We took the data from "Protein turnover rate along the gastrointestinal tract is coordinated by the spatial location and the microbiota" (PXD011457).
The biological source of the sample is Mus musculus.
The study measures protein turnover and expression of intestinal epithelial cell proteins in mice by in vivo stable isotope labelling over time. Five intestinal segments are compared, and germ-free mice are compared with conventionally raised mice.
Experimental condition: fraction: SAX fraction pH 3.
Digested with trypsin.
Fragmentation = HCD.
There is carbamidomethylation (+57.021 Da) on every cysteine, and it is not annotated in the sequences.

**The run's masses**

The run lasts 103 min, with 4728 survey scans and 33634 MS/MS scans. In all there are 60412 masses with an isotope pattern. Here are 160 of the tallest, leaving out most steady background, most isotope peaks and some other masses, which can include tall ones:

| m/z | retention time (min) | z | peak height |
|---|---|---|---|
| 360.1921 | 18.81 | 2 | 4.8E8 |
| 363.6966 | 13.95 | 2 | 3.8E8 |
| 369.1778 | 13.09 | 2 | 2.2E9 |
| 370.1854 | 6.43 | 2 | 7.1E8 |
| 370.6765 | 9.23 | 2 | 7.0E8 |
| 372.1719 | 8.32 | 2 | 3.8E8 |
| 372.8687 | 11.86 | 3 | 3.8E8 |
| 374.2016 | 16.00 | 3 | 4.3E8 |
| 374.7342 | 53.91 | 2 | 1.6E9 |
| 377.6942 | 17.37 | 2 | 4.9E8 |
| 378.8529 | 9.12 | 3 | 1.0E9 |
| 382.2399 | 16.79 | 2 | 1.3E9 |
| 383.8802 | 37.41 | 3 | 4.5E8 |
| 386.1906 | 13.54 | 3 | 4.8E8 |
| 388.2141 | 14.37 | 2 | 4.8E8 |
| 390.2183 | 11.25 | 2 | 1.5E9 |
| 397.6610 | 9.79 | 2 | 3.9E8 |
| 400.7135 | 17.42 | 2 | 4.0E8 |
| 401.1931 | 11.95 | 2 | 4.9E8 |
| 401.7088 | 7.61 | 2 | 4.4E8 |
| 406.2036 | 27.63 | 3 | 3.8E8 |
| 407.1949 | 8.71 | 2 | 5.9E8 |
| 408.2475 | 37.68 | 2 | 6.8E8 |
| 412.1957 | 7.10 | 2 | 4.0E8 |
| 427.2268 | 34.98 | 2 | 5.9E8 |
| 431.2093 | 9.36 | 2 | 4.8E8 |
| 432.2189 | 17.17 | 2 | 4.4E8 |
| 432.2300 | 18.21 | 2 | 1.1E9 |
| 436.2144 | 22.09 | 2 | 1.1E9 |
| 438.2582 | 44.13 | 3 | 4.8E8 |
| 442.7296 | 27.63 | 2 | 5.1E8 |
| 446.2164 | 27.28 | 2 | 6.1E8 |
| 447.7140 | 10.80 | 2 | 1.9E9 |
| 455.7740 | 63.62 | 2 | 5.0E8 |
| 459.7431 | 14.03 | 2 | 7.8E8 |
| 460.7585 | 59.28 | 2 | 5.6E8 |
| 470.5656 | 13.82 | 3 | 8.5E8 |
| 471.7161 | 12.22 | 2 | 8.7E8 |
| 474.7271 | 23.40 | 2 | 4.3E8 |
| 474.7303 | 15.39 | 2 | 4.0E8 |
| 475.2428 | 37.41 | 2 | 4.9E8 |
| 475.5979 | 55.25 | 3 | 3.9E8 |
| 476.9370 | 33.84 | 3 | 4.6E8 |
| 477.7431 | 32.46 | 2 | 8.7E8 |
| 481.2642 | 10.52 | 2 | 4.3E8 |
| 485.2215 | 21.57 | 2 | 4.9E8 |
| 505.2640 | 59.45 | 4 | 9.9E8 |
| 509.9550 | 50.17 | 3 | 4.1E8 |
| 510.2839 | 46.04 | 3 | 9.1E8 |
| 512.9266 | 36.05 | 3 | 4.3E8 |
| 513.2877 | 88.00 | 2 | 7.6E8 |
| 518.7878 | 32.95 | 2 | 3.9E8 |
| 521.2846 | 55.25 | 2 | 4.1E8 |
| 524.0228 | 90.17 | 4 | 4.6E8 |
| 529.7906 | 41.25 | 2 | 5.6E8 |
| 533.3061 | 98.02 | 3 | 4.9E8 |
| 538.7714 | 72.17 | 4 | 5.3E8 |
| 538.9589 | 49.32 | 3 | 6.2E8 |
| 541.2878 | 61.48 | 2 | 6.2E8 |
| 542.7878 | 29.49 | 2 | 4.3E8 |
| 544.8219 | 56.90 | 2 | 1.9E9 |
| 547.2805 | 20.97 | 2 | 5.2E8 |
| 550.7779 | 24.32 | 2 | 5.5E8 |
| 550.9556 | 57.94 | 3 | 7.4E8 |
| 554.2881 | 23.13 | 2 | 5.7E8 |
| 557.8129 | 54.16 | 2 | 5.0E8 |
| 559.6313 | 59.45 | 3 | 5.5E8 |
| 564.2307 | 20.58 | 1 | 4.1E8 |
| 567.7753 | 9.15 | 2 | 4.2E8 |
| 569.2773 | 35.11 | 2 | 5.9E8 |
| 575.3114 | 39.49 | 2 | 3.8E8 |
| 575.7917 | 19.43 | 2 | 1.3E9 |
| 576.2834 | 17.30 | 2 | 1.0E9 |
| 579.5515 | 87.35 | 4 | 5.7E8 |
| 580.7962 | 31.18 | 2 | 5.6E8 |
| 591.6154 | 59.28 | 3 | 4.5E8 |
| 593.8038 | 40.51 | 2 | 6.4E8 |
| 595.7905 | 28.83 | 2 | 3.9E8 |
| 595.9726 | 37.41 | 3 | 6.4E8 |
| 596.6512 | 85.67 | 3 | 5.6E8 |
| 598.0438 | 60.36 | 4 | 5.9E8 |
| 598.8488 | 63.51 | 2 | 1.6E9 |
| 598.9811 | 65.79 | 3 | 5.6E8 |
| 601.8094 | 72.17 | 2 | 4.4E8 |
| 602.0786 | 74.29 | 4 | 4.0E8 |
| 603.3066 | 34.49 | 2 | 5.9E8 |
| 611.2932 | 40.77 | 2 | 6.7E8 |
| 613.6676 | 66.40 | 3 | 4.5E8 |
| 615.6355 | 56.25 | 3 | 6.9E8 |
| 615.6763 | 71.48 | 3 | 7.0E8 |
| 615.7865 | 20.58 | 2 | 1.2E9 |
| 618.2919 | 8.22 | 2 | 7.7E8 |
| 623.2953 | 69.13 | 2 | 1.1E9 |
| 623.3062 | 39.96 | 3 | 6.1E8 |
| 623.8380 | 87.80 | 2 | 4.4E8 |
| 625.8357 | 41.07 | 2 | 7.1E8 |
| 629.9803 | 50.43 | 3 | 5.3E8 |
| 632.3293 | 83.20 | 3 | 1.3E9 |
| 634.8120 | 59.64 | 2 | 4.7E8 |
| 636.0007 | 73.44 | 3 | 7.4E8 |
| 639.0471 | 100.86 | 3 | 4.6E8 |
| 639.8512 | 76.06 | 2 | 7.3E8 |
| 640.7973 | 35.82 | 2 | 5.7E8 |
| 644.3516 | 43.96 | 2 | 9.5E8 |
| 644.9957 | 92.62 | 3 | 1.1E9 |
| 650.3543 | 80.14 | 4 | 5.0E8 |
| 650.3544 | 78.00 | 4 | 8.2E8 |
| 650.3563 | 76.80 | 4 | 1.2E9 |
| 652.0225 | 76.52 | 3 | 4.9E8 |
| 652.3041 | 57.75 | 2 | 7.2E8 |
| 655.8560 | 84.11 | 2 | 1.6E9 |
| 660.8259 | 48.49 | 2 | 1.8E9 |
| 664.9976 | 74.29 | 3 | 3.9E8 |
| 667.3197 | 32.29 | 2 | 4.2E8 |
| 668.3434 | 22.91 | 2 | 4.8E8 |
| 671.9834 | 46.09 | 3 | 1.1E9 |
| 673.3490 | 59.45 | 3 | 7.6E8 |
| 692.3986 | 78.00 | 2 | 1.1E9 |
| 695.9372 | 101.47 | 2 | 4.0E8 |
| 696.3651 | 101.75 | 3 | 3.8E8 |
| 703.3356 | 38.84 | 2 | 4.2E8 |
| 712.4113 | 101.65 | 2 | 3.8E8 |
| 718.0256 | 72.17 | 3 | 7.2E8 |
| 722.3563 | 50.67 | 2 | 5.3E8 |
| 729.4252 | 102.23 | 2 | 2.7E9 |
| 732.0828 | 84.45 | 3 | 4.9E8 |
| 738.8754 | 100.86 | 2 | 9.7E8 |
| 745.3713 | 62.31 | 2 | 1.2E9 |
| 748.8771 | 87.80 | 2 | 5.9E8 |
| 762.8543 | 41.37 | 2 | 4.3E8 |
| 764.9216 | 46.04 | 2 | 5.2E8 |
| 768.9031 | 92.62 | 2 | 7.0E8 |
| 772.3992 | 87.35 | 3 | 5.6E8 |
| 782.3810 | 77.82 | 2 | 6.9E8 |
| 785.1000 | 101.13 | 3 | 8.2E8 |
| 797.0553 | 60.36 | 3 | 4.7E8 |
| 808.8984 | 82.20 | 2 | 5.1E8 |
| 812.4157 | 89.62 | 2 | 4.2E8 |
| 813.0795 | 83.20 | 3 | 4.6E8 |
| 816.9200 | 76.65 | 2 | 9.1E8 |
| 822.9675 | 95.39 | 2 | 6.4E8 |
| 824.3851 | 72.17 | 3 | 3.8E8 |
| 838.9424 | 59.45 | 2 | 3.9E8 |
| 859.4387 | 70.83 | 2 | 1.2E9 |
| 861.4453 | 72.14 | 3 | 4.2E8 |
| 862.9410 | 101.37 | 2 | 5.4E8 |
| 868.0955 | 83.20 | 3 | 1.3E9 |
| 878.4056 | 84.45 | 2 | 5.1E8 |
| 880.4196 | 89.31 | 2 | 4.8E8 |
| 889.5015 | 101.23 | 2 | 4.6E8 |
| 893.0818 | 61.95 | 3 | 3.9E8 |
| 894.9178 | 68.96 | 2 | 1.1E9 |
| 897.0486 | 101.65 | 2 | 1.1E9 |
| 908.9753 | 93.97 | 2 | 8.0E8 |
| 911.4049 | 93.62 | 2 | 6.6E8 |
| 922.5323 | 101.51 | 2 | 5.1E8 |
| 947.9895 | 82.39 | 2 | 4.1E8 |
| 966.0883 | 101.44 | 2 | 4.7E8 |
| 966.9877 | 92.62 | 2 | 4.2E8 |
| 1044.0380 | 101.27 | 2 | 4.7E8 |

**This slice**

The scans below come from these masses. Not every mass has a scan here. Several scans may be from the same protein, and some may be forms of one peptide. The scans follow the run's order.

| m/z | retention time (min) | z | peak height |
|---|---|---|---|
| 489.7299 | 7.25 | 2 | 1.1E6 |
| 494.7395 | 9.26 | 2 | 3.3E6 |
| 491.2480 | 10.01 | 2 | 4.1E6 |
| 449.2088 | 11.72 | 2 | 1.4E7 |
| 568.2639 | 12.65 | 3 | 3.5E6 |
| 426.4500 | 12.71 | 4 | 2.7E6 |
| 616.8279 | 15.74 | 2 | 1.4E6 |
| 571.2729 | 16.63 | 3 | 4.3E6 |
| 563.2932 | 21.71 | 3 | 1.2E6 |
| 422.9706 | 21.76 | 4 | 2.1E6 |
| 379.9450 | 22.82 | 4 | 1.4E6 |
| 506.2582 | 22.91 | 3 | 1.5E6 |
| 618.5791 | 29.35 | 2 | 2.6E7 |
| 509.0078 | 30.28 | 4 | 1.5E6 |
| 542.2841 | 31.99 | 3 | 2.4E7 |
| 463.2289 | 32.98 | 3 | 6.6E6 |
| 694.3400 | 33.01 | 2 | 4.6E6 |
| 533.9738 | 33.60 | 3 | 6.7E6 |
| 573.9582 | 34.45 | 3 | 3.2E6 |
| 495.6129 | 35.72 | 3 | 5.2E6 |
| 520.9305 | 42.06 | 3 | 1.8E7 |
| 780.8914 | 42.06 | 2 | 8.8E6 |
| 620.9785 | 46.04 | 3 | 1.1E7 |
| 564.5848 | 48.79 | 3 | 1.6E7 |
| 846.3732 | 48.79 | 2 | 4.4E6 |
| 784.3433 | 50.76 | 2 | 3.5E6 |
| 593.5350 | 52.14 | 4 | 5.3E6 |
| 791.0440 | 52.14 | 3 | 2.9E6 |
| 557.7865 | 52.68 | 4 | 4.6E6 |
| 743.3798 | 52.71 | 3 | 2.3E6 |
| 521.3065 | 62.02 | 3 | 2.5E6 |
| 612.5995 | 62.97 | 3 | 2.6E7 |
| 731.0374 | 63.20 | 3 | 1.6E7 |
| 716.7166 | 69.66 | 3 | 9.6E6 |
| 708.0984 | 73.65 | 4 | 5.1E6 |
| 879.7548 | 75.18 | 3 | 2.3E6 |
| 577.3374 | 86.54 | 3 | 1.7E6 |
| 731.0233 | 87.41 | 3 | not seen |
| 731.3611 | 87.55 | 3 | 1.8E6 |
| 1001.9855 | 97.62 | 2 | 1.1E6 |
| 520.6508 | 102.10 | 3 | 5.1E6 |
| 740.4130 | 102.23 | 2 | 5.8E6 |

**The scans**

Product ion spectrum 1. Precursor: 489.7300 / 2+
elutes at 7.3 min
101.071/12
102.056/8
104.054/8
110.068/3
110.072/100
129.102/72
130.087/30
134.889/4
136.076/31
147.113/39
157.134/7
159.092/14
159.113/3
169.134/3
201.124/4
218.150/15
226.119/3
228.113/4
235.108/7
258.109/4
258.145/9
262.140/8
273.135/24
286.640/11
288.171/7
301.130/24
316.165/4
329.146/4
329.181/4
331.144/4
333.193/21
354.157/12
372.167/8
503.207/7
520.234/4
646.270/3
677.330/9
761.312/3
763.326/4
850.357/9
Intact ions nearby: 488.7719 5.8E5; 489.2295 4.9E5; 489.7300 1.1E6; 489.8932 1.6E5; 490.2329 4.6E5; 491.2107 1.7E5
Interpreted peaks:
ion	m/z
y(1)+	147.113
y(2)+	333.193
y(6)+	763.326
y(7)+	850.357
b(6)+	646.270
y(1)-H2O+	129.102
y(1)-NH3+	130.087
y(2)-NH3+	316.165
E immonium	102.056
W immonium	159.092
Leading candidate: KSGEEDWK (fairly high, 90%)
Protein: Supervillin (Svil, Q8K4L3)

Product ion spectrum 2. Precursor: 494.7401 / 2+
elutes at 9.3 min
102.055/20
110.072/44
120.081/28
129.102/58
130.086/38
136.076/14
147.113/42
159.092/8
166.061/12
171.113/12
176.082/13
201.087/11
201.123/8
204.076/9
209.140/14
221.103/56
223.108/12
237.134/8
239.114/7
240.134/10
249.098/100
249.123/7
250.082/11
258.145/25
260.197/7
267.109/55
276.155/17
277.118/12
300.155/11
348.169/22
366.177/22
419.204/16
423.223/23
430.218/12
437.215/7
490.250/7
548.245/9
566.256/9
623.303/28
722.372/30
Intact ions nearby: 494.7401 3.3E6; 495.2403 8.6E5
Interpreted peaks:
ion	m/z
y(1)+	147.113
y(2)+	276.155
y(3)+	423.223
y(5)+	623.303
y(6)+	722.372
y(7)++	430.218
b(2)+	267.109
b(3)+	366.177
b(4)+	437.215
b(5)+	566.256
y(1)-H2O+	129.102
y(1)-NH3+	130.086
y(2)-H2O+	258.145
b(2)-H2O+	249.098
b(3)-H2O+	348.169
b(4)-H2O+	419.204
b(5)-H2O+	548.245
a(1)+	102.055
a(2)+	239.114
int(VA)	171.113
int(AE)	201.087
int(HV-CO)	209.140
int(HV)	237.134
int(EF-CO)	249.123
int(EF)	277.118
int(VAE)	300.155
H immonium	110.072
F immonium	120.081
Leading candidate: EHVAEFEK (high, 99%)
Protein: GRIP and coiled-coil domain-containing protein 2 (Gcc2, Q8CHG3)

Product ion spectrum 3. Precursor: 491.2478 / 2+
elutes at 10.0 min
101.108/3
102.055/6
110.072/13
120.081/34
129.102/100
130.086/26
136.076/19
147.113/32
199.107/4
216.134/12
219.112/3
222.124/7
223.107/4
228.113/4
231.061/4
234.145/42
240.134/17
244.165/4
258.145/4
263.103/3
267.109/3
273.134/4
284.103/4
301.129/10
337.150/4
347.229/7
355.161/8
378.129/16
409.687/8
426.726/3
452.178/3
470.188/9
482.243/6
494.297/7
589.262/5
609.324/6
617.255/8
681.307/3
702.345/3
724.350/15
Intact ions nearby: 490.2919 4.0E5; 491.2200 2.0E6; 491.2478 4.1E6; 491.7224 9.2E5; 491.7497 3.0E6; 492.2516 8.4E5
Interpreted peaks:
ion	m/z
y(1)+	147.113
y(2)+	234.145
y(3)+	347.229
y(4)+	494.297
y(5)+	609.324
y(6)+	724.350
y(7)++	426.726
b(2)+	258.145
y(1)-H2O+	129.102
y(1)-NH3+	130.086
y(2)-H2O+	216.134
b(2)-H2O+	240.134
b(3)-H2O+	355.161
b(4)-H2O+	470.188
b(5)-H2O+	617.255
a(1)+	102.055
precursor-H2O++	482.243
int(DD)	231.061
int(DF)	263.103
int(DDF)	378.129
K immonium	101.108
F immonium	120.081
Leading candidate: EKDDFISK (high, 99%)
Protein: GRIP and coiled-coil domain-containing protein 2 (Gcc2, Q8CHG3)

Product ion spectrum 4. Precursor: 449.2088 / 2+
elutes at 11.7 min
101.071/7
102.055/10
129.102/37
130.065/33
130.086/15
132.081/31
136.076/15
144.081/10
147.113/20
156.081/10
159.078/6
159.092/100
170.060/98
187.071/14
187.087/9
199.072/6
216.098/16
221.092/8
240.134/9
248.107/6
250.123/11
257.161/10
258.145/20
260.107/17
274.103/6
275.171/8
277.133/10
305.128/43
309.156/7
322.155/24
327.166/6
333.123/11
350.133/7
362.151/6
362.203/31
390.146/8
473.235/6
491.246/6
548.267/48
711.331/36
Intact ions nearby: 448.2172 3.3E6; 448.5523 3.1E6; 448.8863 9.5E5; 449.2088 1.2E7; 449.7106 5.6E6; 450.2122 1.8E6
Interpreted peaks:
ion	m/z
y(1)+	147.113
y(2)+	275.171
y(3)+	362.203
y(4)+	491.246
y(5)+	548.267
y(6)+	711.331
y(1)-H2O+	129.102
y(1)-NH3+	130.086
y(2)-H2O+	257.161
y(2)-NH3+	258.145
y(4)-H2O+	473.235
a(2)+	322.155
int(GE-CO)	159.078
int(GE)	187.071
int(SQ)	216.098
int(YG)	221.092
int(GES)	274.103
int(YGE)	350.133
Q immonium	101.071
E immonium	102.055
Y immonium	136.076
W immonium	159.092
Leading candidate: WYGESQK (high, 99%)
Protein: Outer mitochondrial transmembrane helix translocase (Atad1, Q9D5T0)

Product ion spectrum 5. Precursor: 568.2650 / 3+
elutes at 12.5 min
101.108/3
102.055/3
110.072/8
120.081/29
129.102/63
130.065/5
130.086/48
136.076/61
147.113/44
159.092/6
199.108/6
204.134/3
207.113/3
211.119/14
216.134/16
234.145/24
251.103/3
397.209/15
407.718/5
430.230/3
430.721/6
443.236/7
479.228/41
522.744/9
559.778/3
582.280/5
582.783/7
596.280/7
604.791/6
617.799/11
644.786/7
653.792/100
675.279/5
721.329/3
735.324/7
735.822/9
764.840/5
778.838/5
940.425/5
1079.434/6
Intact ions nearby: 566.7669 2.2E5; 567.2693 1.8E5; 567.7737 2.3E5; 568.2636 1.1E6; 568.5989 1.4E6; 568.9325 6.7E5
Interpreted peaks:
ion	m/z
y(1)+	147.113
y(2)+	234.145
y(3)+	397.209
y(3)++	199.108
b(4)+	443.236
b(8)++	479.228
b(9)++	522.744
b(10)++	596.280
b(11)++	653.792
b(12)++	735.324
b(13)++	778.838
y(1)-H2O+	129.102
y(1)-NH3+	130.086
y(2)-H2O+	216.134
b(2)-NH3+	211.119
b(8)-NH3+	940.425
b(11)-H2O++	644.786
int(YS)	251.103
K immonium	101.108
E immonium	102.055
F immonium	120.081
Y immonium	136.076
b(12)++ 13C	735.822
Leading candidate: ARSQNREDSFDYSK (high, 99%)
Protein: Tight junction protein 2 (Tjp2, Q9Z0U1)

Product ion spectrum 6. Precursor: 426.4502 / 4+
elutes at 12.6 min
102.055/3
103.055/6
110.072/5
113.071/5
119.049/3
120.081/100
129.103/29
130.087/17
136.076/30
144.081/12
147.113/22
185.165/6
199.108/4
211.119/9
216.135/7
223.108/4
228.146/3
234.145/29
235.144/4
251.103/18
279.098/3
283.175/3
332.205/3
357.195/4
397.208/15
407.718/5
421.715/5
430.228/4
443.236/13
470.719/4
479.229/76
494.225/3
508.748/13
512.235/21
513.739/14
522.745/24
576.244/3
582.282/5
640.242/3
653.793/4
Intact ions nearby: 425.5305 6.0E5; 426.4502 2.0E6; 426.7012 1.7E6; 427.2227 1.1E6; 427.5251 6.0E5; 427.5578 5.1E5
Same neutral mass as scan 5, at another charge and at about the same time. Recurring here: that scan's b(4)+, b(8)++, b(9)++, b(11)++, y(1)+, y(2)+, y(3)+ and y(3)++.
Interpreted peaks:
ion	m/z
y(1)+	147.113
y(2)+	234.145
y(3)+	397.208
y(3)++	199.108
y(4)+	512.235
b(2)+	228.146
b(4)+	443.236
b(6)++	357.195
b(7)++	421.715
b(8)++	479.229
b(9)++	522.745
b(11)++	653.793
y(1)-H2O+	129.103
y(1)-NH3+	130.087
y(2)-H2O+	216.135
y(4)-H2O+	494.225
b(2)-NH3+	211.119
b(8)-NH3++	470.719
b(9)-H2O++	513.739
int(YS-CO)	223.108
int(YS)	251.103
int(DY)	279.098
E immonium	102.055
F immonium	120.081
Y immonium	136.076
Leading candidate: ARSQNREDSFDYSK (high, 99%)
Protein: Tight junction protein 2 (Tjp2, Q9Z0U1)

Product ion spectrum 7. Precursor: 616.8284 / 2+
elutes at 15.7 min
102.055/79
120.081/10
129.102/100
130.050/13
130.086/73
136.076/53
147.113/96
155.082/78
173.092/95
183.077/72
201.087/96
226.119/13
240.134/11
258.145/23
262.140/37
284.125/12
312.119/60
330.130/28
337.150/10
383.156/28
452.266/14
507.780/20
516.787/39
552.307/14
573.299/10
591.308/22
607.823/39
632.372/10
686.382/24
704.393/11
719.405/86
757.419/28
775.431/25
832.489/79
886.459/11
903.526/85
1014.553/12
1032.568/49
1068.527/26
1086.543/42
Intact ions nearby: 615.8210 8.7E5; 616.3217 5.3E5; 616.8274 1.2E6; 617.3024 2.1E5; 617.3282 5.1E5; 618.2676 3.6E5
Interpreted peaks:
ion	m/z
y(1)+	147.113
y(2)+	262.140
y(5)+	632.372
y(6)+	719.405
y(7)+	832.489
y(8)+	903.526
y(8)++	452.266
y(9)+	1032.568
y(9)++	516.787
y(10)++	552.307
b(2)+	201.087
b(3)+	330.130
b(10)+	1086.543
y(1)-H2O+	129.102
y(1)-NH3+	130.086
y(9)-H2O+	1014.553
y(9)-H2O++	507.780
b(2)-H2O+	183.077
b(3)-H2O+	312.119
b(4)-H2O+	383.156
b(10)-H2O+	1068.527
a(1)+	102.055
a(2)+	173.092
precursor-H2O++	607.823
Leading candidate: EAEALSRTLDK (high, 99%)
Protein: Partner of Y14 and mago (Pym1, Q8CHP5)

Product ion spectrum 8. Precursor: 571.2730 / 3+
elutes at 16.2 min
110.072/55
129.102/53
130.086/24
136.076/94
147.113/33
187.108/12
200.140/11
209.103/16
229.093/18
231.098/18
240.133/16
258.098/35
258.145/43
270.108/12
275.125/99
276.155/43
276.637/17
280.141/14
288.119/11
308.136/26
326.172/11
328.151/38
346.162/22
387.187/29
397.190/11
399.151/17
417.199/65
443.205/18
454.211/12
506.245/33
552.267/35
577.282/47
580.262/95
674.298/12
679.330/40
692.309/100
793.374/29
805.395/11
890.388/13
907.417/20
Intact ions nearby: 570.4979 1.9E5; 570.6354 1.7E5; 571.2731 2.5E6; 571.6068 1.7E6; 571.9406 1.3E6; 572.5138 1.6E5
Interpreted peaks:
ion	m/z
y(1)+	147.113
y(2)+	276.155
y(4)+	506.245
y(5)+	577.282
y(6)+	692.309
y(7)+	805.395
b(2)+	275.125
b(3)+	346.162
b(4)+	417.199
b(4)++	209.103
b(5)+	580.262
b(6)+	679.330
b(7)+	793.374
b(7)++	397.190
b(8)+	907.417
b(8)++	454.211
y(1)-H2O+	129.102
y(1)-NH3+	130.086
y(2)-H2O+	258.145
y(3)-H2O+	387.187
y(5)-H2O++	280.141
y(6)-H2O+	674.298
b(3)-H2O+	328.151
b(8)-NH3+	890.388
a(5)+	552.267
int(NN)	229.093
int(TE)	231.098
int(N(+0.98)AT-H2O)	270.108
int(N(+0.98)AT)	288.119
int(HAAY)	443.205
H immonium	110.072
Y immonium	136.076
Leading candidate: HHAAYVNNLN(+0.98)ATEEK (high, 99%)
Protein: Superoxide dismutase [Mn], mitochondrial (Sod2, P09671)

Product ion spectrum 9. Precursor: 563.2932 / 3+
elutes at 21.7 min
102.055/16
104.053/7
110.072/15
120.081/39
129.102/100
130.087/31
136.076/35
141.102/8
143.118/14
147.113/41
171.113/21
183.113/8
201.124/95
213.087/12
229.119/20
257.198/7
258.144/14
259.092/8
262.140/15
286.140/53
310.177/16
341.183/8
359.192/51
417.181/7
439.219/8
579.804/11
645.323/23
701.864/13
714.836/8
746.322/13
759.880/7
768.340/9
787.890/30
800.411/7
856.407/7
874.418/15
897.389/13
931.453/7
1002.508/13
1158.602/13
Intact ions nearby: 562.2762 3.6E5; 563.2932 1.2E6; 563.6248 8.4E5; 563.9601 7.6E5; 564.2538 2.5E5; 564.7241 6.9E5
Interpreted peaks:
ion	m/z
y(1)+	147.113
y(2)+	262.140
y(3)+	359.192
y(6)+	746.322
y(7)+	874.418
y(8)+	1002.508
y(10)+	1158.602
y(10)++	579.804
y(11)++	645.323
y(12)++	701.864
y(14)++	787.890
b(2)+	171.113
b(3)+	286.140
y(1)-H2O+	129.102
y(1)-NH3+	130.087
y(3)-H2O+	341.183
y(7)-H2O+	856.407
a(2)+	143.118
a(3)+	258.144
int(DI-CO)	201.124
int(PD)	213.087
int(DI)	229.119
int(KK)	257.198
int(EE)	259.092
int(GDIM)	417.181
E immonium	102.055
M immonium	104.053
Leading candidate: LGDIMGVKKEEEPDK (high, 99%)
Protein: Pre-mRNA-splicing factor ATP-dependent RNA helicase PRP16 (Dhx38, Q80X98)

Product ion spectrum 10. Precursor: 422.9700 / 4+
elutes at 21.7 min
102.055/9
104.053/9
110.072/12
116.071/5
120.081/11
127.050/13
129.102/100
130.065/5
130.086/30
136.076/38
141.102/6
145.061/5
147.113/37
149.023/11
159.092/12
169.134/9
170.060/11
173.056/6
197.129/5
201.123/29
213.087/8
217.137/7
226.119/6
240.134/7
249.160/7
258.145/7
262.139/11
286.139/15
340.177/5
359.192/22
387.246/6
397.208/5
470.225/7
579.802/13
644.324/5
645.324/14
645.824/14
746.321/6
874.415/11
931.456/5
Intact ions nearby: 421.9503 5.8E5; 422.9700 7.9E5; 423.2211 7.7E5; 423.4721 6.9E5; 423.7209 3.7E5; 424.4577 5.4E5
Interpreted peaks:
ion	m/z
y(1)+	147.113
y(2)+	262.139
y(3)+	359.192
y(6)+	746.321
y(7)+	874.415
y(10)++	579.802
y(11)++	645.324
b(3)+	286.139
y(1)-H2O+	129.102
y(1)-NH3+	130.086
y(4)-H2O+	470.225
a(3)+	258.145
E immonium	102.055
M immonium	104.053
y(11)++ 13C	645.824
Leading candidate: LGDIMGVKKEEEPDK selected as M+1 (high, 99%)
Protein: Pre-mRNA-splicing factor ATP-dependent RNA helicase PRP16 (Dhx38, Q80X98)

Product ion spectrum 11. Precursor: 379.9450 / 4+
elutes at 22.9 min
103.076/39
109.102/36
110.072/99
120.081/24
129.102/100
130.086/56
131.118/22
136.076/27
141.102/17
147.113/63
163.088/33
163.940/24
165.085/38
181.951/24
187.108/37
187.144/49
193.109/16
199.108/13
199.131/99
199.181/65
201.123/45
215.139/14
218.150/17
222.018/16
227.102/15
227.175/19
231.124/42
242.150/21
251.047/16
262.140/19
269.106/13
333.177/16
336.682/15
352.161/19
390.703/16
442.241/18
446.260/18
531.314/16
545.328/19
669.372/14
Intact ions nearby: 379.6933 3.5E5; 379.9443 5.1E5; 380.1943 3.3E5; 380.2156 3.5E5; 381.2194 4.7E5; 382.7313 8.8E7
Interpreted peaks:
ion	m/z
y(1)+	147.113
y(2)+	262.140
y(3)+	333.177
y(4)+	446.260
y(6)++	336.682
b(3)+	352.161
y(1)-H2O+	129.102
y(1)-NH3+	130.086
a(2)+	187.108
H immonium	110.072
Leading candidate: DVHMPKHPELADK (high, 99%)
Protein: Small ribosomal subunit protein eS10 (Rps10, P63325)

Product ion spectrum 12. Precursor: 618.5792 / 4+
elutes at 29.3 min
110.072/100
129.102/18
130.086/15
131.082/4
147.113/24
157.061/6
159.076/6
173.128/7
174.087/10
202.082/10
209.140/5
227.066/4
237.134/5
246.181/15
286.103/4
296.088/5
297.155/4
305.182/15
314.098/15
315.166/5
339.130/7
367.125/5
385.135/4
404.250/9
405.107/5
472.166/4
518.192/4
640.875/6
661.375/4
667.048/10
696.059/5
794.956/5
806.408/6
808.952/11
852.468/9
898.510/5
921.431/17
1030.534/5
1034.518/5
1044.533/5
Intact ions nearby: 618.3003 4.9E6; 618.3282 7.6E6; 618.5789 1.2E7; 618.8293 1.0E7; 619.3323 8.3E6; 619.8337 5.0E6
Interpreted peaks: none
Leading candidate: unknown

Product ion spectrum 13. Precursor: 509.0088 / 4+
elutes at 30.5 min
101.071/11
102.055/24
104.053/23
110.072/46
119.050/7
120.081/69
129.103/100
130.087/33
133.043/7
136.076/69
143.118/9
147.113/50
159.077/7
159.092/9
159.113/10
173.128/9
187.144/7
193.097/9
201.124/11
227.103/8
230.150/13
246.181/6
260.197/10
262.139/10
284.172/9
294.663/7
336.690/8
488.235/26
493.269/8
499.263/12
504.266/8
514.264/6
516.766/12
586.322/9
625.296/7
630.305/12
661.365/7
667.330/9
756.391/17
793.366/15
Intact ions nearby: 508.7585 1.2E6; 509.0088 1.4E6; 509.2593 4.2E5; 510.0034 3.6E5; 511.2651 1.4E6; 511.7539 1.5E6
Interpreted peaks:
ion	m/z
y(1)+	147.113
y(2)+	284.172
y(4)+	514.264
y(6)+	756.391
y(8)++	493.269
y(10)++	586.322
y(1)-H2O+	129.103
y(1)-NH3+	130.087
y(5)-H2O+	625.296
Q immonium	101.071
E immonium	102.055
M immonium	104.053
H immonium	110.072
Leading candidate: MKQEVEDSVTKLEETHK selected as M+2 (fairly high, 90%)
Protein: GRIP and coiled-coil domain-containing protein 2 (Gcc2, Q8CHG3)

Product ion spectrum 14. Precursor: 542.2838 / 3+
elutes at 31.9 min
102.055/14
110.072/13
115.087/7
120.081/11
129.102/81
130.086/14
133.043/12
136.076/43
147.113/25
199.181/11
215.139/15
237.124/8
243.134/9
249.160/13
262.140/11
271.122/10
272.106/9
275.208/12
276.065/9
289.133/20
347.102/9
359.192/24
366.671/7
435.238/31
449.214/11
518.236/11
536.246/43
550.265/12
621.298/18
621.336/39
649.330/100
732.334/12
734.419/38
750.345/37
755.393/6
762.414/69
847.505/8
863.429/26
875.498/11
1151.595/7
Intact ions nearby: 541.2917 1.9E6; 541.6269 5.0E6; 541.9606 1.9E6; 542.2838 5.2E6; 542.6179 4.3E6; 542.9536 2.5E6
Interpreted peaks:
ion	m/z
y(1)+	147.113
y(2)+	275.208
y(3)+	435.238
y(4)+	550.265
y(5)+	621.298
y(6)+	750.345
y(7)+	863.429
b(3)+	449.214
b(4)+	536.246
b(5)+	649.330
b(6)+	762.414
b(7)+	875.498
y(1)-H2O+	129.102
y(1)-NH3+	130.086
y(6)-H2O+	732.334
y(6)-H2O++	366.671
b(4)-H2O+	518.236
a(5)+	621.336
a(6)+	734.419
a(7)+	847.505
int(LE-CO)	215.139
int(LE)	243.134
int(DC)	276.065
int(CK)	289.133
int(ADC)	347.102
E immonium	102.055
C(cam) immonium	133.043
Y immonium	136.076
Leading candidate: RYESLLLEADCKK (high, 99%)
Protein: Fucose mutarotase (Fuom, Q8R2K1)

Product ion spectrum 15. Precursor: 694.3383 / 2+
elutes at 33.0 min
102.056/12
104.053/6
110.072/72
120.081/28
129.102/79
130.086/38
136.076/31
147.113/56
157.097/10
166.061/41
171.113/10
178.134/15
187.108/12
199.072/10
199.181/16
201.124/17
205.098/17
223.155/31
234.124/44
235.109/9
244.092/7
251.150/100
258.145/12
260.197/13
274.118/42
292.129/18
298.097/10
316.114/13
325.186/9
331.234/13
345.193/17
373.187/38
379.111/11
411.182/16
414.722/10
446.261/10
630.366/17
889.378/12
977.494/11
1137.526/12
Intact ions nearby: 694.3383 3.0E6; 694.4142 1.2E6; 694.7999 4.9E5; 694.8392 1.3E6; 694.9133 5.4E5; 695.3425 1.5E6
Interpreted peaks:
ion	m/z
y(1)+	147.113
y(2)+	260.197
y(3)+	331.234
y(4)+	446.261
y(9)+	977.494
y(10)+	1137.526
b(2)+	251.150
b(3)+	411.182
y(1)-H2O+	129.102
y(1)-NH3+	130.086
a(2)+	223.155
int(HC)	298.097
int(AED)	316.114
int(CSM)	379.111
E immonium	102.056
M immonium	104.053
H immonium	110.072
Leading candidate: LHCSMLAEDAIK (high, 99%)
Protein: Iron-sulfur cluster assembly enzyme ISCU (Iscu, Q9D7P6)

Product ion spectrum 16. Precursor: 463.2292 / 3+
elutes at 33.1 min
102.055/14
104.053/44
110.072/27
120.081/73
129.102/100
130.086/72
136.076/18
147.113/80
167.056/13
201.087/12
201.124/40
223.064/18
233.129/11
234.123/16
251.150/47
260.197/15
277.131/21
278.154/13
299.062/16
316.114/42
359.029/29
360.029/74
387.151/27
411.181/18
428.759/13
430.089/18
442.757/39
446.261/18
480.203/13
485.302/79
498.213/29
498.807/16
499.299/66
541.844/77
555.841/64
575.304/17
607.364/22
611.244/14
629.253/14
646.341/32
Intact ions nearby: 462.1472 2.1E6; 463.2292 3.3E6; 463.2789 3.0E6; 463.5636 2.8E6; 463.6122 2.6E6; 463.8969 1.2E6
The same neutral mass as scan 15, at another charge and at about the same time. Recurring here: scan 15's b(2)+, b(3)+, y(1)+, y(2)+ and y(4)+.
Interpreted peaks:
ion	m/z
y(1)+	147.113
y(2)+	260.197
y(4)+	446.261
y(5)+	575.304
y(6)+	646.341
b(2)+	251.150
b(3)+	411.181
b(4)+	498.213
b(5)+	629.253
y(1)-H2O+	129.102
y(1)-NH3+	130.086
b(4)-H2O+	480.203
b(5)-H2O+	611.244
int(AED)	316.114
int(AEDA)	387.151
E immonium	102.055
M immonium	104.053
H immonium	110.072
Leading candidate: LHCSMLAEDAIK (high, 99%)
Protein: Iron-sulfur cluster assembly enzyme ISCU (Iscu, Q9D7P6)

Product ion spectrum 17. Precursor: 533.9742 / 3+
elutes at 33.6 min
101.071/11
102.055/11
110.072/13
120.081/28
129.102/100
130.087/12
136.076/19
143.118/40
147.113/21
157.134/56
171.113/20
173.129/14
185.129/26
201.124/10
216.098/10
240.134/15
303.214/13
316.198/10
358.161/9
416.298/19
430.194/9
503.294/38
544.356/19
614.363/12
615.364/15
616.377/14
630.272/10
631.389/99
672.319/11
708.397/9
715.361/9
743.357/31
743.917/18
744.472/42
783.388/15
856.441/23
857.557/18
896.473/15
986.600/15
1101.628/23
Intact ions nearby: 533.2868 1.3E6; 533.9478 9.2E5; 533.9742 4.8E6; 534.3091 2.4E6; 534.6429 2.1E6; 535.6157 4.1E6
Interpreted peaks:
ion	m/z
y(1)+	147.113
y(2)+	303.214
y(3)+	416.298
y(4)+	544.356
y(5)+	631.389
y(5)++	316.198
y(6)+	744.472
y(7)+	857.557
y(8)+	986.600
y(9)+	1101.628
y(10)++	615.364
y(12)++	708.397
y(13)++	743.917
b(2)+	185.129
b(7)+	743.357
b(8)+	856.441
y(1)-H2O+	129.102
y(1)-NH3+	130.087
y(5)-NH3+	614.363
a(2)+	157.134
a(7)+	715.361
int(LS-CO)	173.129
int(LS)	201.124
int(SQ)	216.098
int(DEL)	358.161
int(GEKD)	430.194
Q immonium	101.071
E immonium	102.055
Leading candidate: LAGEKDELLSQIRK (high, 99%)
Protein: Leucine-rich repeat flightless-interacting protein 2 (Lrrfip2, Q91WK0)

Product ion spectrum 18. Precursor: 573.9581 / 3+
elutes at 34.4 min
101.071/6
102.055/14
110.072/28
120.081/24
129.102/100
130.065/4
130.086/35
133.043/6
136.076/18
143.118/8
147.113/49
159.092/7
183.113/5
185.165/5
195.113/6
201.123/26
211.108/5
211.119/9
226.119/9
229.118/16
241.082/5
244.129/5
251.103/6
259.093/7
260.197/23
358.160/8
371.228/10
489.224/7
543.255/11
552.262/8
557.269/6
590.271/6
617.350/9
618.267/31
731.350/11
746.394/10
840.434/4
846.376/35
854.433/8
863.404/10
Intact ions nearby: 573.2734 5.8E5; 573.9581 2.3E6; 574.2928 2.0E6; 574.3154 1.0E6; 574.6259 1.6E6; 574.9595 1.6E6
Interpreted peaks:
ion	m/z
y(1)+	147.113
y(2)+	260.197
y(5)+	617.350
y(6)+	746.394
b(4)+	489.224
b(5)+	618.267
b(6)+	731.350
b(7)+	846.376
b(9)++	552.262
y(1)-H2O+	129.102
y(1)-NH3+	130.086
y(3)-H2O+	371.228
b(2)-NH3+	211.119
b(9)-H2O++	543.255
a(5)+	590.271
int(LD-CO)	201.123
int(LD)	229.118
int(EE-H2O)	241.082
int(DK)	244.129
int(EE)	259.093
int(ELD)	358.160
E immonium	102.055
C(cam) immonium	133.043
Leading candidate: ARCTELDKEVEELK (high, 99%)
Protein: GRIP and coiled-coil domain-containing protein 2 (Gcc2, Q8CHG3)

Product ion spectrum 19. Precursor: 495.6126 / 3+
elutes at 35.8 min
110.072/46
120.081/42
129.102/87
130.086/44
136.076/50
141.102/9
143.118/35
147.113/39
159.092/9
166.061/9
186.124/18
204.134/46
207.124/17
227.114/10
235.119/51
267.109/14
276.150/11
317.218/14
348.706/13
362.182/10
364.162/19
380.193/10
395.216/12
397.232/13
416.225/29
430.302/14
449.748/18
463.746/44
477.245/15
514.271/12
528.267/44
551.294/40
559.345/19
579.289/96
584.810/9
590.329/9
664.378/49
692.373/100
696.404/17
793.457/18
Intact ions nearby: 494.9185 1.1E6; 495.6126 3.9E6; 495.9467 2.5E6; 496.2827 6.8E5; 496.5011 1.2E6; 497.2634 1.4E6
Interpreted peaks:
ion	m/z
y(1)+	147.113
y(2)+	204.134
y(3)+	317.218
y(4)+	430.302
y(5)+	559.345
y(6)+	696.404
y(6)++	348.706
y(7)+	793.457
y(7)++	397.232
b(4)+	416.225
b(5)+	579.289
b(6)+	692.373
b(7)++	395.216
b(8)++	463.746
b(9)++	528.267
b(10)++	584.810
y(1)-H2O+	129.102
y(1)-NH3+	130.086
y(2)-H2O+	186.124
b(2)-NH3+	227.114
a(5)+	551.294
a(6)+	664.378
int(PH-CO)	207.124
int(PH)	235.119
int(HE)	267.109
int(HEL-H2O)	362.182
int(PHE)	364.162
int(HEL)	380.193
int(LPHE)	477.245
int(PHELL)	590.329
H immonium	110.072
Y immonium	136.076
Leading candidate: SRTAYLPHELLGK (high, 99%)
Protein: Small ribosomal subunit protein mS29 (Dap3, Q9ER88)

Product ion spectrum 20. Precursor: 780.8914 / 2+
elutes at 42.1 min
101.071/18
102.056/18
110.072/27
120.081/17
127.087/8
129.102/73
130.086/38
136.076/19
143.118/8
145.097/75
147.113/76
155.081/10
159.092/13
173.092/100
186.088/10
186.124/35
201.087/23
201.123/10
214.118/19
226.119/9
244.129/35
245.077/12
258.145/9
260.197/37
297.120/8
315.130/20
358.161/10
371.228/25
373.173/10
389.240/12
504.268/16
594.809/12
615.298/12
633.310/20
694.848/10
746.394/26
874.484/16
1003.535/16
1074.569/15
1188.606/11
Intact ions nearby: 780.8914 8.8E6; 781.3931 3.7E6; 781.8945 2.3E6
Interpreted peaks:
ion	m/z
y(1)+	147.113
y(2)+	260.197
y(3)+	389.240
y(4)+	504.268
y(5)+	633.310
y(6)+	746.394
y(7)+	874.484
y(8)+	1003.535
y(9)+	1074.569
y(10)+	1188.606
y(10)++	594.809
y(12)++	694.848
b(2)+	173.092
b(3)+	244.129
b(4)+	373.173
y(1)-H2O+	129.102
y(1)-NH3+	130.086
y(3)-H2O+	371.228
y(5)-H2O+	615.298
b(2)-H2O+	155.081
b(3)-H2O+	226.119
a(2)+	145.097
int(NA)	186.088
int(AE)	201.087
int(ED)	245.077
int(EK)	258.145
int(AEN-H2O)	297.120
int(AEN)	315.130
int(IED)	358.161
E immonium	102.056
Leading candidate: TAAENAEKIEDELK (high, 99%)
Protein: Leucine-rich repeat flightless-interacting protein 2 (Lrrfip2, Q91WK0)

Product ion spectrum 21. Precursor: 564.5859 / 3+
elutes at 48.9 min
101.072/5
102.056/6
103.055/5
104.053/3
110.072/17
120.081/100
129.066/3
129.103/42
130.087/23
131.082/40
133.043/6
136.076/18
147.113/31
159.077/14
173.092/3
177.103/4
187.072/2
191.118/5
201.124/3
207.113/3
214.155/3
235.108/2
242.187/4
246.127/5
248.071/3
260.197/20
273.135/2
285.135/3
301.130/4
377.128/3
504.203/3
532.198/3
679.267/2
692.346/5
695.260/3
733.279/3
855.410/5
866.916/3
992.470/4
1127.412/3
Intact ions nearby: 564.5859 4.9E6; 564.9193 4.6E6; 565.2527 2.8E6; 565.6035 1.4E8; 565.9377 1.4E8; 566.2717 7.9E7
Interpreted peaks:
ion	m/z
y(1)+	147.113
y(2)+	260.197
y(6)+	692.346
y(7)+	855.410
y(8)+	992.470
b(2)+	159.077
y(1)-H2O+	129.103
y(1)-NH3+	130.087
y(2)-H2O+	242.187
a(2)+	131.082
int(FS-CO)	207.113
int(FS)	235.108
int(SC)	248.071
int(HY-CO)	273.135
int(FH)	285.135
int(HY)	301.130
int(SCFH)	532.198
E immonium	102.056
H immonium	110.072
F immonium	120.081
C(cam) immonium	133.043
Y immonium	136.076
Leading candidate: SAFSCFHYSTEDIK (fairly high, 90%)
Protein: Mitochondrial intermembrane space import and assembly protein 40 (Chchd4, Q8VEA4)

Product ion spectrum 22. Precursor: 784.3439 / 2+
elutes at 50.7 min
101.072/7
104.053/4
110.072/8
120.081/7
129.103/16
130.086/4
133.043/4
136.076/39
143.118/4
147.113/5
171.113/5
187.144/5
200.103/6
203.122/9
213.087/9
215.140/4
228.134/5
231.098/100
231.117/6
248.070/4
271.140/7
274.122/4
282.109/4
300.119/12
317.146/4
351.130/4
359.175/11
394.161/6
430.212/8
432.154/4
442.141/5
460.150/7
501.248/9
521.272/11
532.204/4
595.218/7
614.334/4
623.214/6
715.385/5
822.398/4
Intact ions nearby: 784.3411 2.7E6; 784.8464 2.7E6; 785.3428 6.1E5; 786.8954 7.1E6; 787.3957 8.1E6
Interpreted peaks:
ion	m/z
y(2)+	231.098
y(3)+	394.161
b(2)+	231.117
b(3)+	359.175
b(4)+	430.212
b(5)+	501.248
b(6)+	614.334
b(7)+	715.385
y(2)-H2O+	213.087
y(5)-H2O+	623.214
a(2)+	203.122
int(LT-CO)	187.144
int(QA)	200.103
int(LT)	215.140
int(VQ)	228.134
int(SC)	248.070
int(QAA)	271.140
int(PDS-H2O)	282.109
int(PDS)	300.119
int(PDSC)	460.150
Q immonium	101.072
M immonium	104.053
C(cam) immonium	133.043
Y immonium	136.076
Leading candidate: MVQAALTPDSCYPD (high, 99%)
Protein: Immunoglobulin J chain (Jchain, P01592)

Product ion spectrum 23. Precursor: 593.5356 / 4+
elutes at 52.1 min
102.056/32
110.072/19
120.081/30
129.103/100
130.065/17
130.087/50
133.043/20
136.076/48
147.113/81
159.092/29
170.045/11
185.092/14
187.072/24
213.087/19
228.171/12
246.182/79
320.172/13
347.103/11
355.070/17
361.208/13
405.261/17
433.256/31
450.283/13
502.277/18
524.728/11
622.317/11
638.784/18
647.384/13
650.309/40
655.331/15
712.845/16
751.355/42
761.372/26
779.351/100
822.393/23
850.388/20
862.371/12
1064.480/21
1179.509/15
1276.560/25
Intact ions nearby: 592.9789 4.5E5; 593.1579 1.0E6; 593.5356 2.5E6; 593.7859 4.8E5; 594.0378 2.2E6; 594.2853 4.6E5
Interpreted peaks:
ion	m/z
y(1)+	147.113
y(2)+	246.182
y(3)+	361.208
y(10)++	655.331
y(11)++	712.845
y(12)++	761.372
b(2)+	320.172
b(3)+	433.256
b(5)+	650.309
b(6)+	779.351
b(7)+	850.388
y(1)-H2O+	129.103
y(1)-NH3+	130.087
y(2)-H2O+	228.171
a(3)+	405.261
a(5)+	622.317
a(6)+	751.355
a(7)+	822.393
int(PD-CO)	185.092
int(GE)	187.072
int(PD)	213.087
int(CGE)	347.103
E immonium	102.056
C(cam) immonium	133.043
Y immonium	136.076
W immonium	159.092
Leading candidate: RYICGEAPDYDRSQWLDVK (high, 99%)
Protein: Glutathione S-transferase Mu 5 (Gstm5, P48774)

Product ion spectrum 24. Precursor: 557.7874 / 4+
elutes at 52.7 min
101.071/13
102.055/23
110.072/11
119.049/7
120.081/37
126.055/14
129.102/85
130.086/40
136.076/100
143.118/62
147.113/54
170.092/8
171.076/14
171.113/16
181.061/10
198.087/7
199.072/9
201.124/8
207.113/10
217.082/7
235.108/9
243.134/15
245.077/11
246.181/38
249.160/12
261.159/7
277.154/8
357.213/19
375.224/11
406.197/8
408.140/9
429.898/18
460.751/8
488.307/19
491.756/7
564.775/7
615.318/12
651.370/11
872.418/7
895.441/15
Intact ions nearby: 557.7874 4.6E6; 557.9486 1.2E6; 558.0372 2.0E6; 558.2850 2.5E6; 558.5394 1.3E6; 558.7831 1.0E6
Interpreted peaks:
ion	m/z
y(1)+	147.113
y(2)+	246.181
y(3)+	375.224
y(4)+	488.307
y(5)+	651.370
y(7)+	895.441
b(9)+	872.418
y(1)-H2O+	129.102
y(1)-NH3+	130.086
y(3)-H2O+	357.213
b(2)-H2O+	198.087
b(2)-NH3+	199.072
b(10)-H2O++	491.756
a(1)+	101.071
int(GL-CO)	143.118
int(GL)	171.113
int(DE-CO)	217.082
int(LE)	243.134
int(DE)	245.077
int(YL-CO)	249.160
int(YL)	277.154
int(EYL)	406.197
int(DEY)	408.140
E immonium	102.055
Y immonium	136.076
Leading candidate: QSGLGREGSKYGIDEYLEVK (fairly high, 90%)
Protein: Succinate-semialdehyde dehydrogenase, mitochondrial (Aldh5a1, Q8BWF0)

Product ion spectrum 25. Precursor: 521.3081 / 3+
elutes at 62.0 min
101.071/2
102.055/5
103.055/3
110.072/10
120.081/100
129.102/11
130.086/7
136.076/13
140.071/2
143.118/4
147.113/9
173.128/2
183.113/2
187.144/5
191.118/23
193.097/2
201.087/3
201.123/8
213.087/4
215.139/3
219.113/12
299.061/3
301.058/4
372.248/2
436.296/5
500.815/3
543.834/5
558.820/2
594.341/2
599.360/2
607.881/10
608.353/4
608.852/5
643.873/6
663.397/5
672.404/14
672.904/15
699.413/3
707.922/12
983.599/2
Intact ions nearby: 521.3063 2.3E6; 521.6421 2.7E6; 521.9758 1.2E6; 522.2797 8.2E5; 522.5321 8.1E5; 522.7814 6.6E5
Interpreted peaks:
ion	m/z
y(1)+	147.113
y(7)++	436.296
y(8)++	500.815
y(10)++	607.881
y(11)++	672.404
y(12)++	707.922
b(2)+	219.113
y(1)-H2O+	129.102
y(1)-NH3+	130.086
y(8)-NH3+	983.599
y(11)-H2O++	663.397
y(12)-NH3++	699.413
a(2)+	191.118
int(TV-CO)	173.128
int(TV-H2O)	183.113
int(TI-CO)	187.144
int(AE)	201.087
int(TV)	201.123
int(TI)	215.139
E immonium	102.055
F immonium	120.081
y(11)++ 13C	672.904
Leading candidate: FAETIETVLRRVK (high, 99%)
Protein: Autophagy-related protein 2 homolog B (Atg2b, Q80XK6)

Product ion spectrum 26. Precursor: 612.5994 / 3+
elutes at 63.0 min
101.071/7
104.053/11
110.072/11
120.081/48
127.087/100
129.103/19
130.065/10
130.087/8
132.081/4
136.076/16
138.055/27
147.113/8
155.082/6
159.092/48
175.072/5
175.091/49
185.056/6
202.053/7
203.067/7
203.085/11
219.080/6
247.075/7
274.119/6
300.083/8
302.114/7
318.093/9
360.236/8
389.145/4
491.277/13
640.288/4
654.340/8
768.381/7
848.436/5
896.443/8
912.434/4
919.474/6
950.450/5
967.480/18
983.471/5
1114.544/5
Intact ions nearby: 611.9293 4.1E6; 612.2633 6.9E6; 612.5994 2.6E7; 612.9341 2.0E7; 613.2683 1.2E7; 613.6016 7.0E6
Interpreted peaks:
ion	m/z
y(1)+	147.113
y(3)+	360.236
y(4)+	491.277
y(5)+	654.340
y(6)+	768.381
y(7)+	896.443
y(8)+	967.480
y(9)+	1114.544
b(2)+	219.080
y(1)-H2O+	129.103
y(1)-NH3+	130.087
y(8)-NH3+	950.450
b(2)-CH4SO+	155.082
int(DSD-H2O)	300.083
int(DSD)	318.093
int(SDW)	389.145
Q immonium	101.071
M immonium	104.053
F immonium	120.081
Y immonium	136.076
W immonium	159.092
Leading candidate: AM(+15.99)DSDWFAQNYMGRK (high, 99%)
Protein: Trifunctional enzyme subunit beta, mitochondrial (Hadhb, Q99JY0)

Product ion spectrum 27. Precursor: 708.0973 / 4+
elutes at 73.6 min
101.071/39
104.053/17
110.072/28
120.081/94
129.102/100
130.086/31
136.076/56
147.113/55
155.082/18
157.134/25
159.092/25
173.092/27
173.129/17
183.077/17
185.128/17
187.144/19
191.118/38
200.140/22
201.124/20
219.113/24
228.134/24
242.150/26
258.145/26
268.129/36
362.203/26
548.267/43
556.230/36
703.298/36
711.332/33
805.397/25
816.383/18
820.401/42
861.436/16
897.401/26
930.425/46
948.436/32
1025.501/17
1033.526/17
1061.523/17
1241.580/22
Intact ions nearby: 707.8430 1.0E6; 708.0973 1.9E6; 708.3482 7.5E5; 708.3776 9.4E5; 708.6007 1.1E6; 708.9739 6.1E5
Interpreted peaks:
ion	m/z
y(1)+	147.113
y(3)+	362.203
y(5)+	548.267
y(6)+	711.332
y(8)+	1025.501
y(10)+	1241.580
y(14)++	820.401
b(8)+	948.436
b(9)+	1061.523
y(1)-H2O+	129.102
y(1)-NH3+	130.086
y(2)-NH3+	258.145
b(2)-H2O+	183.077
b(5)-H2O+	556.230
b(6)-H2O+	703.298
b(7)-H2O+	816.383
b(8)-H2O+	930.425
a(2)+	173.092
a(9)+	1033.526
int(IN-CO)	200.140
int(IN)	228.134
int(LQ)	242.150
Q immonium	101.071
F immonium	120.081
Y immonium	136.076
W immonium	159.092
Leading candidate: EAGCRFINLQPSTLTDKWYGESQK selected as M+1 (fairly high, 90%)
Protein: Outer mitochondrial transmembrane helix translocase (Atad1, Q9D5T0)

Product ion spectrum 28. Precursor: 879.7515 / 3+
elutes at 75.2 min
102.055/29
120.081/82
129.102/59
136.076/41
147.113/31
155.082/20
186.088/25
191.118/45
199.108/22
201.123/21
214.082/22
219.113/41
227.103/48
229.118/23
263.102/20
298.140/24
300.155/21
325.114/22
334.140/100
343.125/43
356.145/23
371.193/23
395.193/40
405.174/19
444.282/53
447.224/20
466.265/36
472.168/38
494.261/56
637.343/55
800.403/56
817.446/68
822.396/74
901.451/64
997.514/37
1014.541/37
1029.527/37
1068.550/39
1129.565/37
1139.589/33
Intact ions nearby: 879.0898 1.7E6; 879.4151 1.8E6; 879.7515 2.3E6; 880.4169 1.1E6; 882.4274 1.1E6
Interpreted peaks: none
Leading candidate: no confident match

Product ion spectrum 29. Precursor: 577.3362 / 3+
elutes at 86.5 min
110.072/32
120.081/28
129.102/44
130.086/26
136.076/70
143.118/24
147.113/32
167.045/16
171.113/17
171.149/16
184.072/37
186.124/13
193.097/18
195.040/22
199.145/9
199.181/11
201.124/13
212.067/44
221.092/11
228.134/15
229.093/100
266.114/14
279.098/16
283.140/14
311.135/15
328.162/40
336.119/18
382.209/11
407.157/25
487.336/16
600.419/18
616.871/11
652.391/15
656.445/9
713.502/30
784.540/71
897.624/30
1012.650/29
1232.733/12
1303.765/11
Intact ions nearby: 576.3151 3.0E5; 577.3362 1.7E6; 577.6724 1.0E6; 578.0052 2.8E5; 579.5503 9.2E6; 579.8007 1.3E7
Interpreted peaks:
ion	m/z
y(1)+	147.113
y(4)+	487.336
y(5)+	600.419
y(6)+	713.502
y(7)+	784.540
y(8)+	897.624
y(9)+	1012.650
y(11)+	1232.733
y(11)++	616.871
y(12)+	1303.765
y(12)++	652.391
b(2)+	229.093
b(3)+	328.162
y(1)-H2O+	129.102
y(1)-NH3+	130.086
y(2)-NH3+	201.124
b(2)-NH3+	212.067
b(3)-NH3+	311.135
int(VA-CO)	143.118
int(VA)	171.113
int(VV-CO)	171.149
int(GY-CO)	193.097
int(VV)	199.145
int(GY)	221.092
int(VAG)	228.134
int(YD)	279.098
int(GYD)	336.119
int(AGYD)	407.157
Y immonium	136.076
Leading candidate: NNVVAGYDIALLRLAK (high, 99%)
Protein: Chymotrypsin-like elastase family member 1 (Cela1, Q91X79)

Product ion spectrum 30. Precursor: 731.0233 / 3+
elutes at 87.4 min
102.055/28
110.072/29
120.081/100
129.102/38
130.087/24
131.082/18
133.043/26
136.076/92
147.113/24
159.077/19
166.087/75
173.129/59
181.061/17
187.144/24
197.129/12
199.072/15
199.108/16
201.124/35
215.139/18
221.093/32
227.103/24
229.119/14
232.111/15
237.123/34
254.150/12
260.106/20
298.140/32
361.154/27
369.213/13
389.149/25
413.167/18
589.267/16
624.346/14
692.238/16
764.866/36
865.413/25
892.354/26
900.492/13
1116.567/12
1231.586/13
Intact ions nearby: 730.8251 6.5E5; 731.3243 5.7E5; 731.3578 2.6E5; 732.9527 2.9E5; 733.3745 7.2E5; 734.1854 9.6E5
Interpreted peaks:
ion	m/z
y(1)+	147.113
y(5)+	624.346
y(6)++	369.213
y(7)+	900.492
y(9)+	1116.567
y(10)+	1231.586
y(13)++	764.866
b(2)+	221.093
y(1)-H2O+	129.102
y(1)-NH3+	130.087
y(2)-NH3+	201.124
int(PEA)	298.140
int(DPEA)	413.167
E immonium	102.055
Y immonium	136.076
Leading candidate: YGLTLDPEADSEYLSRYAK (fairly high, 90%)
Protein: Supervillin (Svil, Q8K4L3)

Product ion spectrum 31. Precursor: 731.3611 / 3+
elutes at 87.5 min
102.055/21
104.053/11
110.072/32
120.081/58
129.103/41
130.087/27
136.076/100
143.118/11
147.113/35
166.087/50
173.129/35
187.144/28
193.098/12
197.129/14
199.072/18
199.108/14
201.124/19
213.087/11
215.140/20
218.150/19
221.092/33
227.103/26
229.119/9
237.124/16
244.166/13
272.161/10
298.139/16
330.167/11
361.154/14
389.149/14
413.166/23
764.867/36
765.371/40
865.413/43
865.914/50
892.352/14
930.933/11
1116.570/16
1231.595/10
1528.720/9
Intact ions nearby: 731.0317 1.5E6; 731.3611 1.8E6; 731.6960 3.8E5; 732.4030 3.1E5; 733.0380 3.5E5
Interpreted peaks:
ion	m/z
y(1)+	147.113
y(2)+	218.150
y(9)+	1116.570
y(10)+	1231.595
y(13)+	1528.720
y(13)++	764.867
b(2)+	221.092
y(1)-H2O+	129.103
y(1)-NH3+	130.087
y(2)-NH3+	201.124
a(2)+	193.098
int(GLT)	272.161
int(PEA)	298.139
int(TLD)	330.167
int(DPEA)	413.166
E immonium	102.055
Y immonium	136.076
y(13)++ 13C	765.371
Leading candidate: YGLTLDPEADSEYLSRYAK selected as M+1 (fairly high, 90%)
Protein: Supervillin (Svil, Q8K4L3)

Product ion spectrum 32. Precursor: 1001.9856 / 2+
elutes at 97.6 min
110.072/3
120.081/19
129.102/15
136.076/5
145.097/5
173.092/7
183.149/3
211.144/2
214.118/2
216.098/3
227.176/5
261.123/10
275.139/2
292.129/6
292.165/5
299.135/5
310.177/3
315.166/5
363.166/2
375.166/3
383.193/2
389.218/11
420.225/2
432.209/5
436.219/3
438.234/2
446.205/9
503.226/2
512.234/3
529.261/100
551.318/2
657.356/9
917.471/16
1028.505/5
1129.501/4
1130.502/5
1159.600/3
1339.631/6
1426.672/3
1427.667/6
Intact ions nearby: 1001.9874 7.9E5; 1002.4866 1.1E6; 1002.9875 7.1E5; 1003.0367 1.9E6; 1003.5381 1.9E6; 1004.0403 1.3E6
Interpreted peaks:
ion	m/z
y(2)+	310.177
y(3)+	438.234
y(4)+	551.318
y(9)+	1129.501
y(11)+	1339.631
y(12)+	1426.672
b(2)+	173.092
y(1)-H2O+	129.102
y(2)-H2O+	292.165
y(3)-H2O+	420.225
b(4)-H2O+	299.135
b(5)-H2O+	446.205
a(2)+	145.097
int(ASG)	216.098
int(SGF)	292.129
int(ASGF)	363.166
F immonium	120.081
Y immonium	136.076
y(9)+ 13C	1130.502
Leading candidate: TASGFISPLSAECMLQYK (fairly high, 90%)
Protein: Protein phosphatase 1 regulatory subunit 21 (Ppp1r21, Q3TDD9)

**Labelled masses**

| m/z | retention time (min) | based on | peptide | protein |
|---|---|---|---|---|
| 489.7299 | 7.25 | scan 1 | KSGEEDWK | Svil |
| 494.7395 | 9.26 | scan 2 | EHVAEFEK | Gcc2 |
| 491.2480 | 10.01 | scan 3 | EKDDFISK | Gcc2 |
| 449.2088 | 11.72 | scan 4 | WYGESQK | Atad1 |
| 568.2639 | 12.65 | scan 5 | ARSQNREDSFDYSK | Tjp2 |
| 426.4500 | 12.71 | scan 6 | ARSQNREDSFDYSK | Tjp2 |
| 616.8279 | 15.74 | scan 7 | EAEALSRTLDK | Pym1 |
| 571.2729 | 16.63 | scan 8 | HHAAYVNNLN(+0.98)ATEEK | Sod2 |
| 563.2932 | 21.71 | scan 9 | LGDIMGVKKEEEPDK | Dhx38 |
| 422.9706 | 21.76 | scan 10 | LGDIMGVKKEEEPDK selected as M+1 | Dhx38 |
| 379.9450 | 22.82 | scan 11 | DVHMPKHPELADK | Rps10 |
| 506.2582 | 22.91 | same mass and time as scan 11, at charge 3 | DVHMPKHPELADK | Rps10 |
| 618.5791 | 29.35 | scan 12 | unlabelled | - |
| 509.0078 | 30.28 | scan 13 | MKQEVEDSVTKLEETHK selected as M+2 | Gcc2 |
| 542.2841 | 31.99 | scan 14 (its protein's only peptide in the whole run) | RYESLLLEADCKK | Fuom (rests on one peptide) |
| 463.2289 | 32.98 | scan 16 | LHCSMLAEDAIK | Iscu |
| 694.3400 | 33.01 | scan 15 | LHCSMLAEDAIK | Iscu |
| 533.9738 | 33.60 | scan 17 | LAGEKDELLSQIRK | Lrrfip2 |
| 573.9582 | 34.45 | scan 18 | ARCTELDKEVEELK | Gcc2 |
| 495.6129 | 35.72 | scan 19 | SRTAYLPHELLGK | Dap3 |
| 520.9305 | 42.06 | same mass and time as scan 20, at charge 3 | TAAENAEKIEDELK | Lrrfip2 |
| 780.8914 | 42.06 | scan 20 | TAAENAEKIEDELK | Lrrfip2 |
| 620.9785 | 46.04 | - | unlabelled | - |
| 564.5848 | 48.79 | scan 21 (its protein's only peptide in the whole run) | SAFSCFHYSTEDIK | Chchd4 (rests on one peptide) |
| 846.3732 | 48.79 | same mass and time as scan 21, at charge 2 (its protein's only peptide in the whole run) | SAFSCFHYSTEDIK | Chchd4 (rests on one peptide) |
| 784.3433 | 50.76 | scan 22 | MVQAALTPDSCYPD | Jchain |
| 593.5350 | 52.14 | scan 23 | RYICGEAPDYDRSQWLDVK | Gstm5 |
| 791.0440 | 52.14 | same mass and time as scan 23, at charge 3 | RYICGEAPDYDRSQWLDVK | Gstm5 |
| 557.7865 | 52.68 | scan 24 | QSGLGREGSKYGIDEYLEVK | Aldh5a1 |
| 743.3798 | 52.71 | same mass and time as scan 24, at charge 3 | QSGLGREGSKYGIDEYLEVK | Aldh5a1 |
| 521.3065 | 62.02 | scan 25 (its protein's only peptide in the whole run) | FAETIETVLRRVK | Atg2b (rests on one peptide) |
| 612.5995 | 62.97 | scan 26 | AM(+15.99)DSDWFAQNYMGRK | Hadhb |
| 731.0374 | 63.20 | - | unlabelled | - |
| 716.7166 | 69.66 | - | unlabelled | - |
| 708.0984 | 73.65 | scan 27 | EAGCRFINLQPSTLTDKWYGESQK selected as M+1 | Atad1 |
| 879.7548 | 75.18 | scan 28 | unlabelled | - |
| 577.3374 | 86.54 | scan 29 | NNVVAGYDIALLRLAK | Cela1 |
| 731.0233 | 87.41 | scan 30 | YGLTLDPEADSEYLSRYAK | Svil |
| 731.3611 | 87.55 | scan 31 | YGLTLDPEADSEYLSRYAK selected as M+1 | Svil |
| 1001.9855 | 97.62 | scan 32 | TASGFISPLSAECMLQYK | Ppp1r21 |
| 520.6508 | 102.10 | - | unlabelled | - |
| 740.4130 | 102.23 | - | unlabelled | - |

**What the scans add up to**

- Scans 1, 30 and 31: 2 peptides of Supervillin (Svil, Q8K4L3). These scans cover residues 115-133 and 1093-1100 of its 2170 residues.
- Scans 2, 3, 13 and 18: 4 peptides of GRIP and coiled-coil domain-containing protein 2 (Gcc2, Q8CHG3). These scans cover residues 45-58, 101-117, 590-597 and 713-720 of its 1680 residues.
- Scans 4 and 27: 2 peptides of Outer mitochondrial transmembrane helix translocase (Atad1, Q9D5T0). These scans cover residues 149-172 of its 361 residues.
- Scans 17 and 20: 2 peptides of Leucine-rich repeat flightless-interacting protein 2 (Lrrfip2, Q91WK0). These scans cover residues 267-280 and 357-370 of its 415 residues.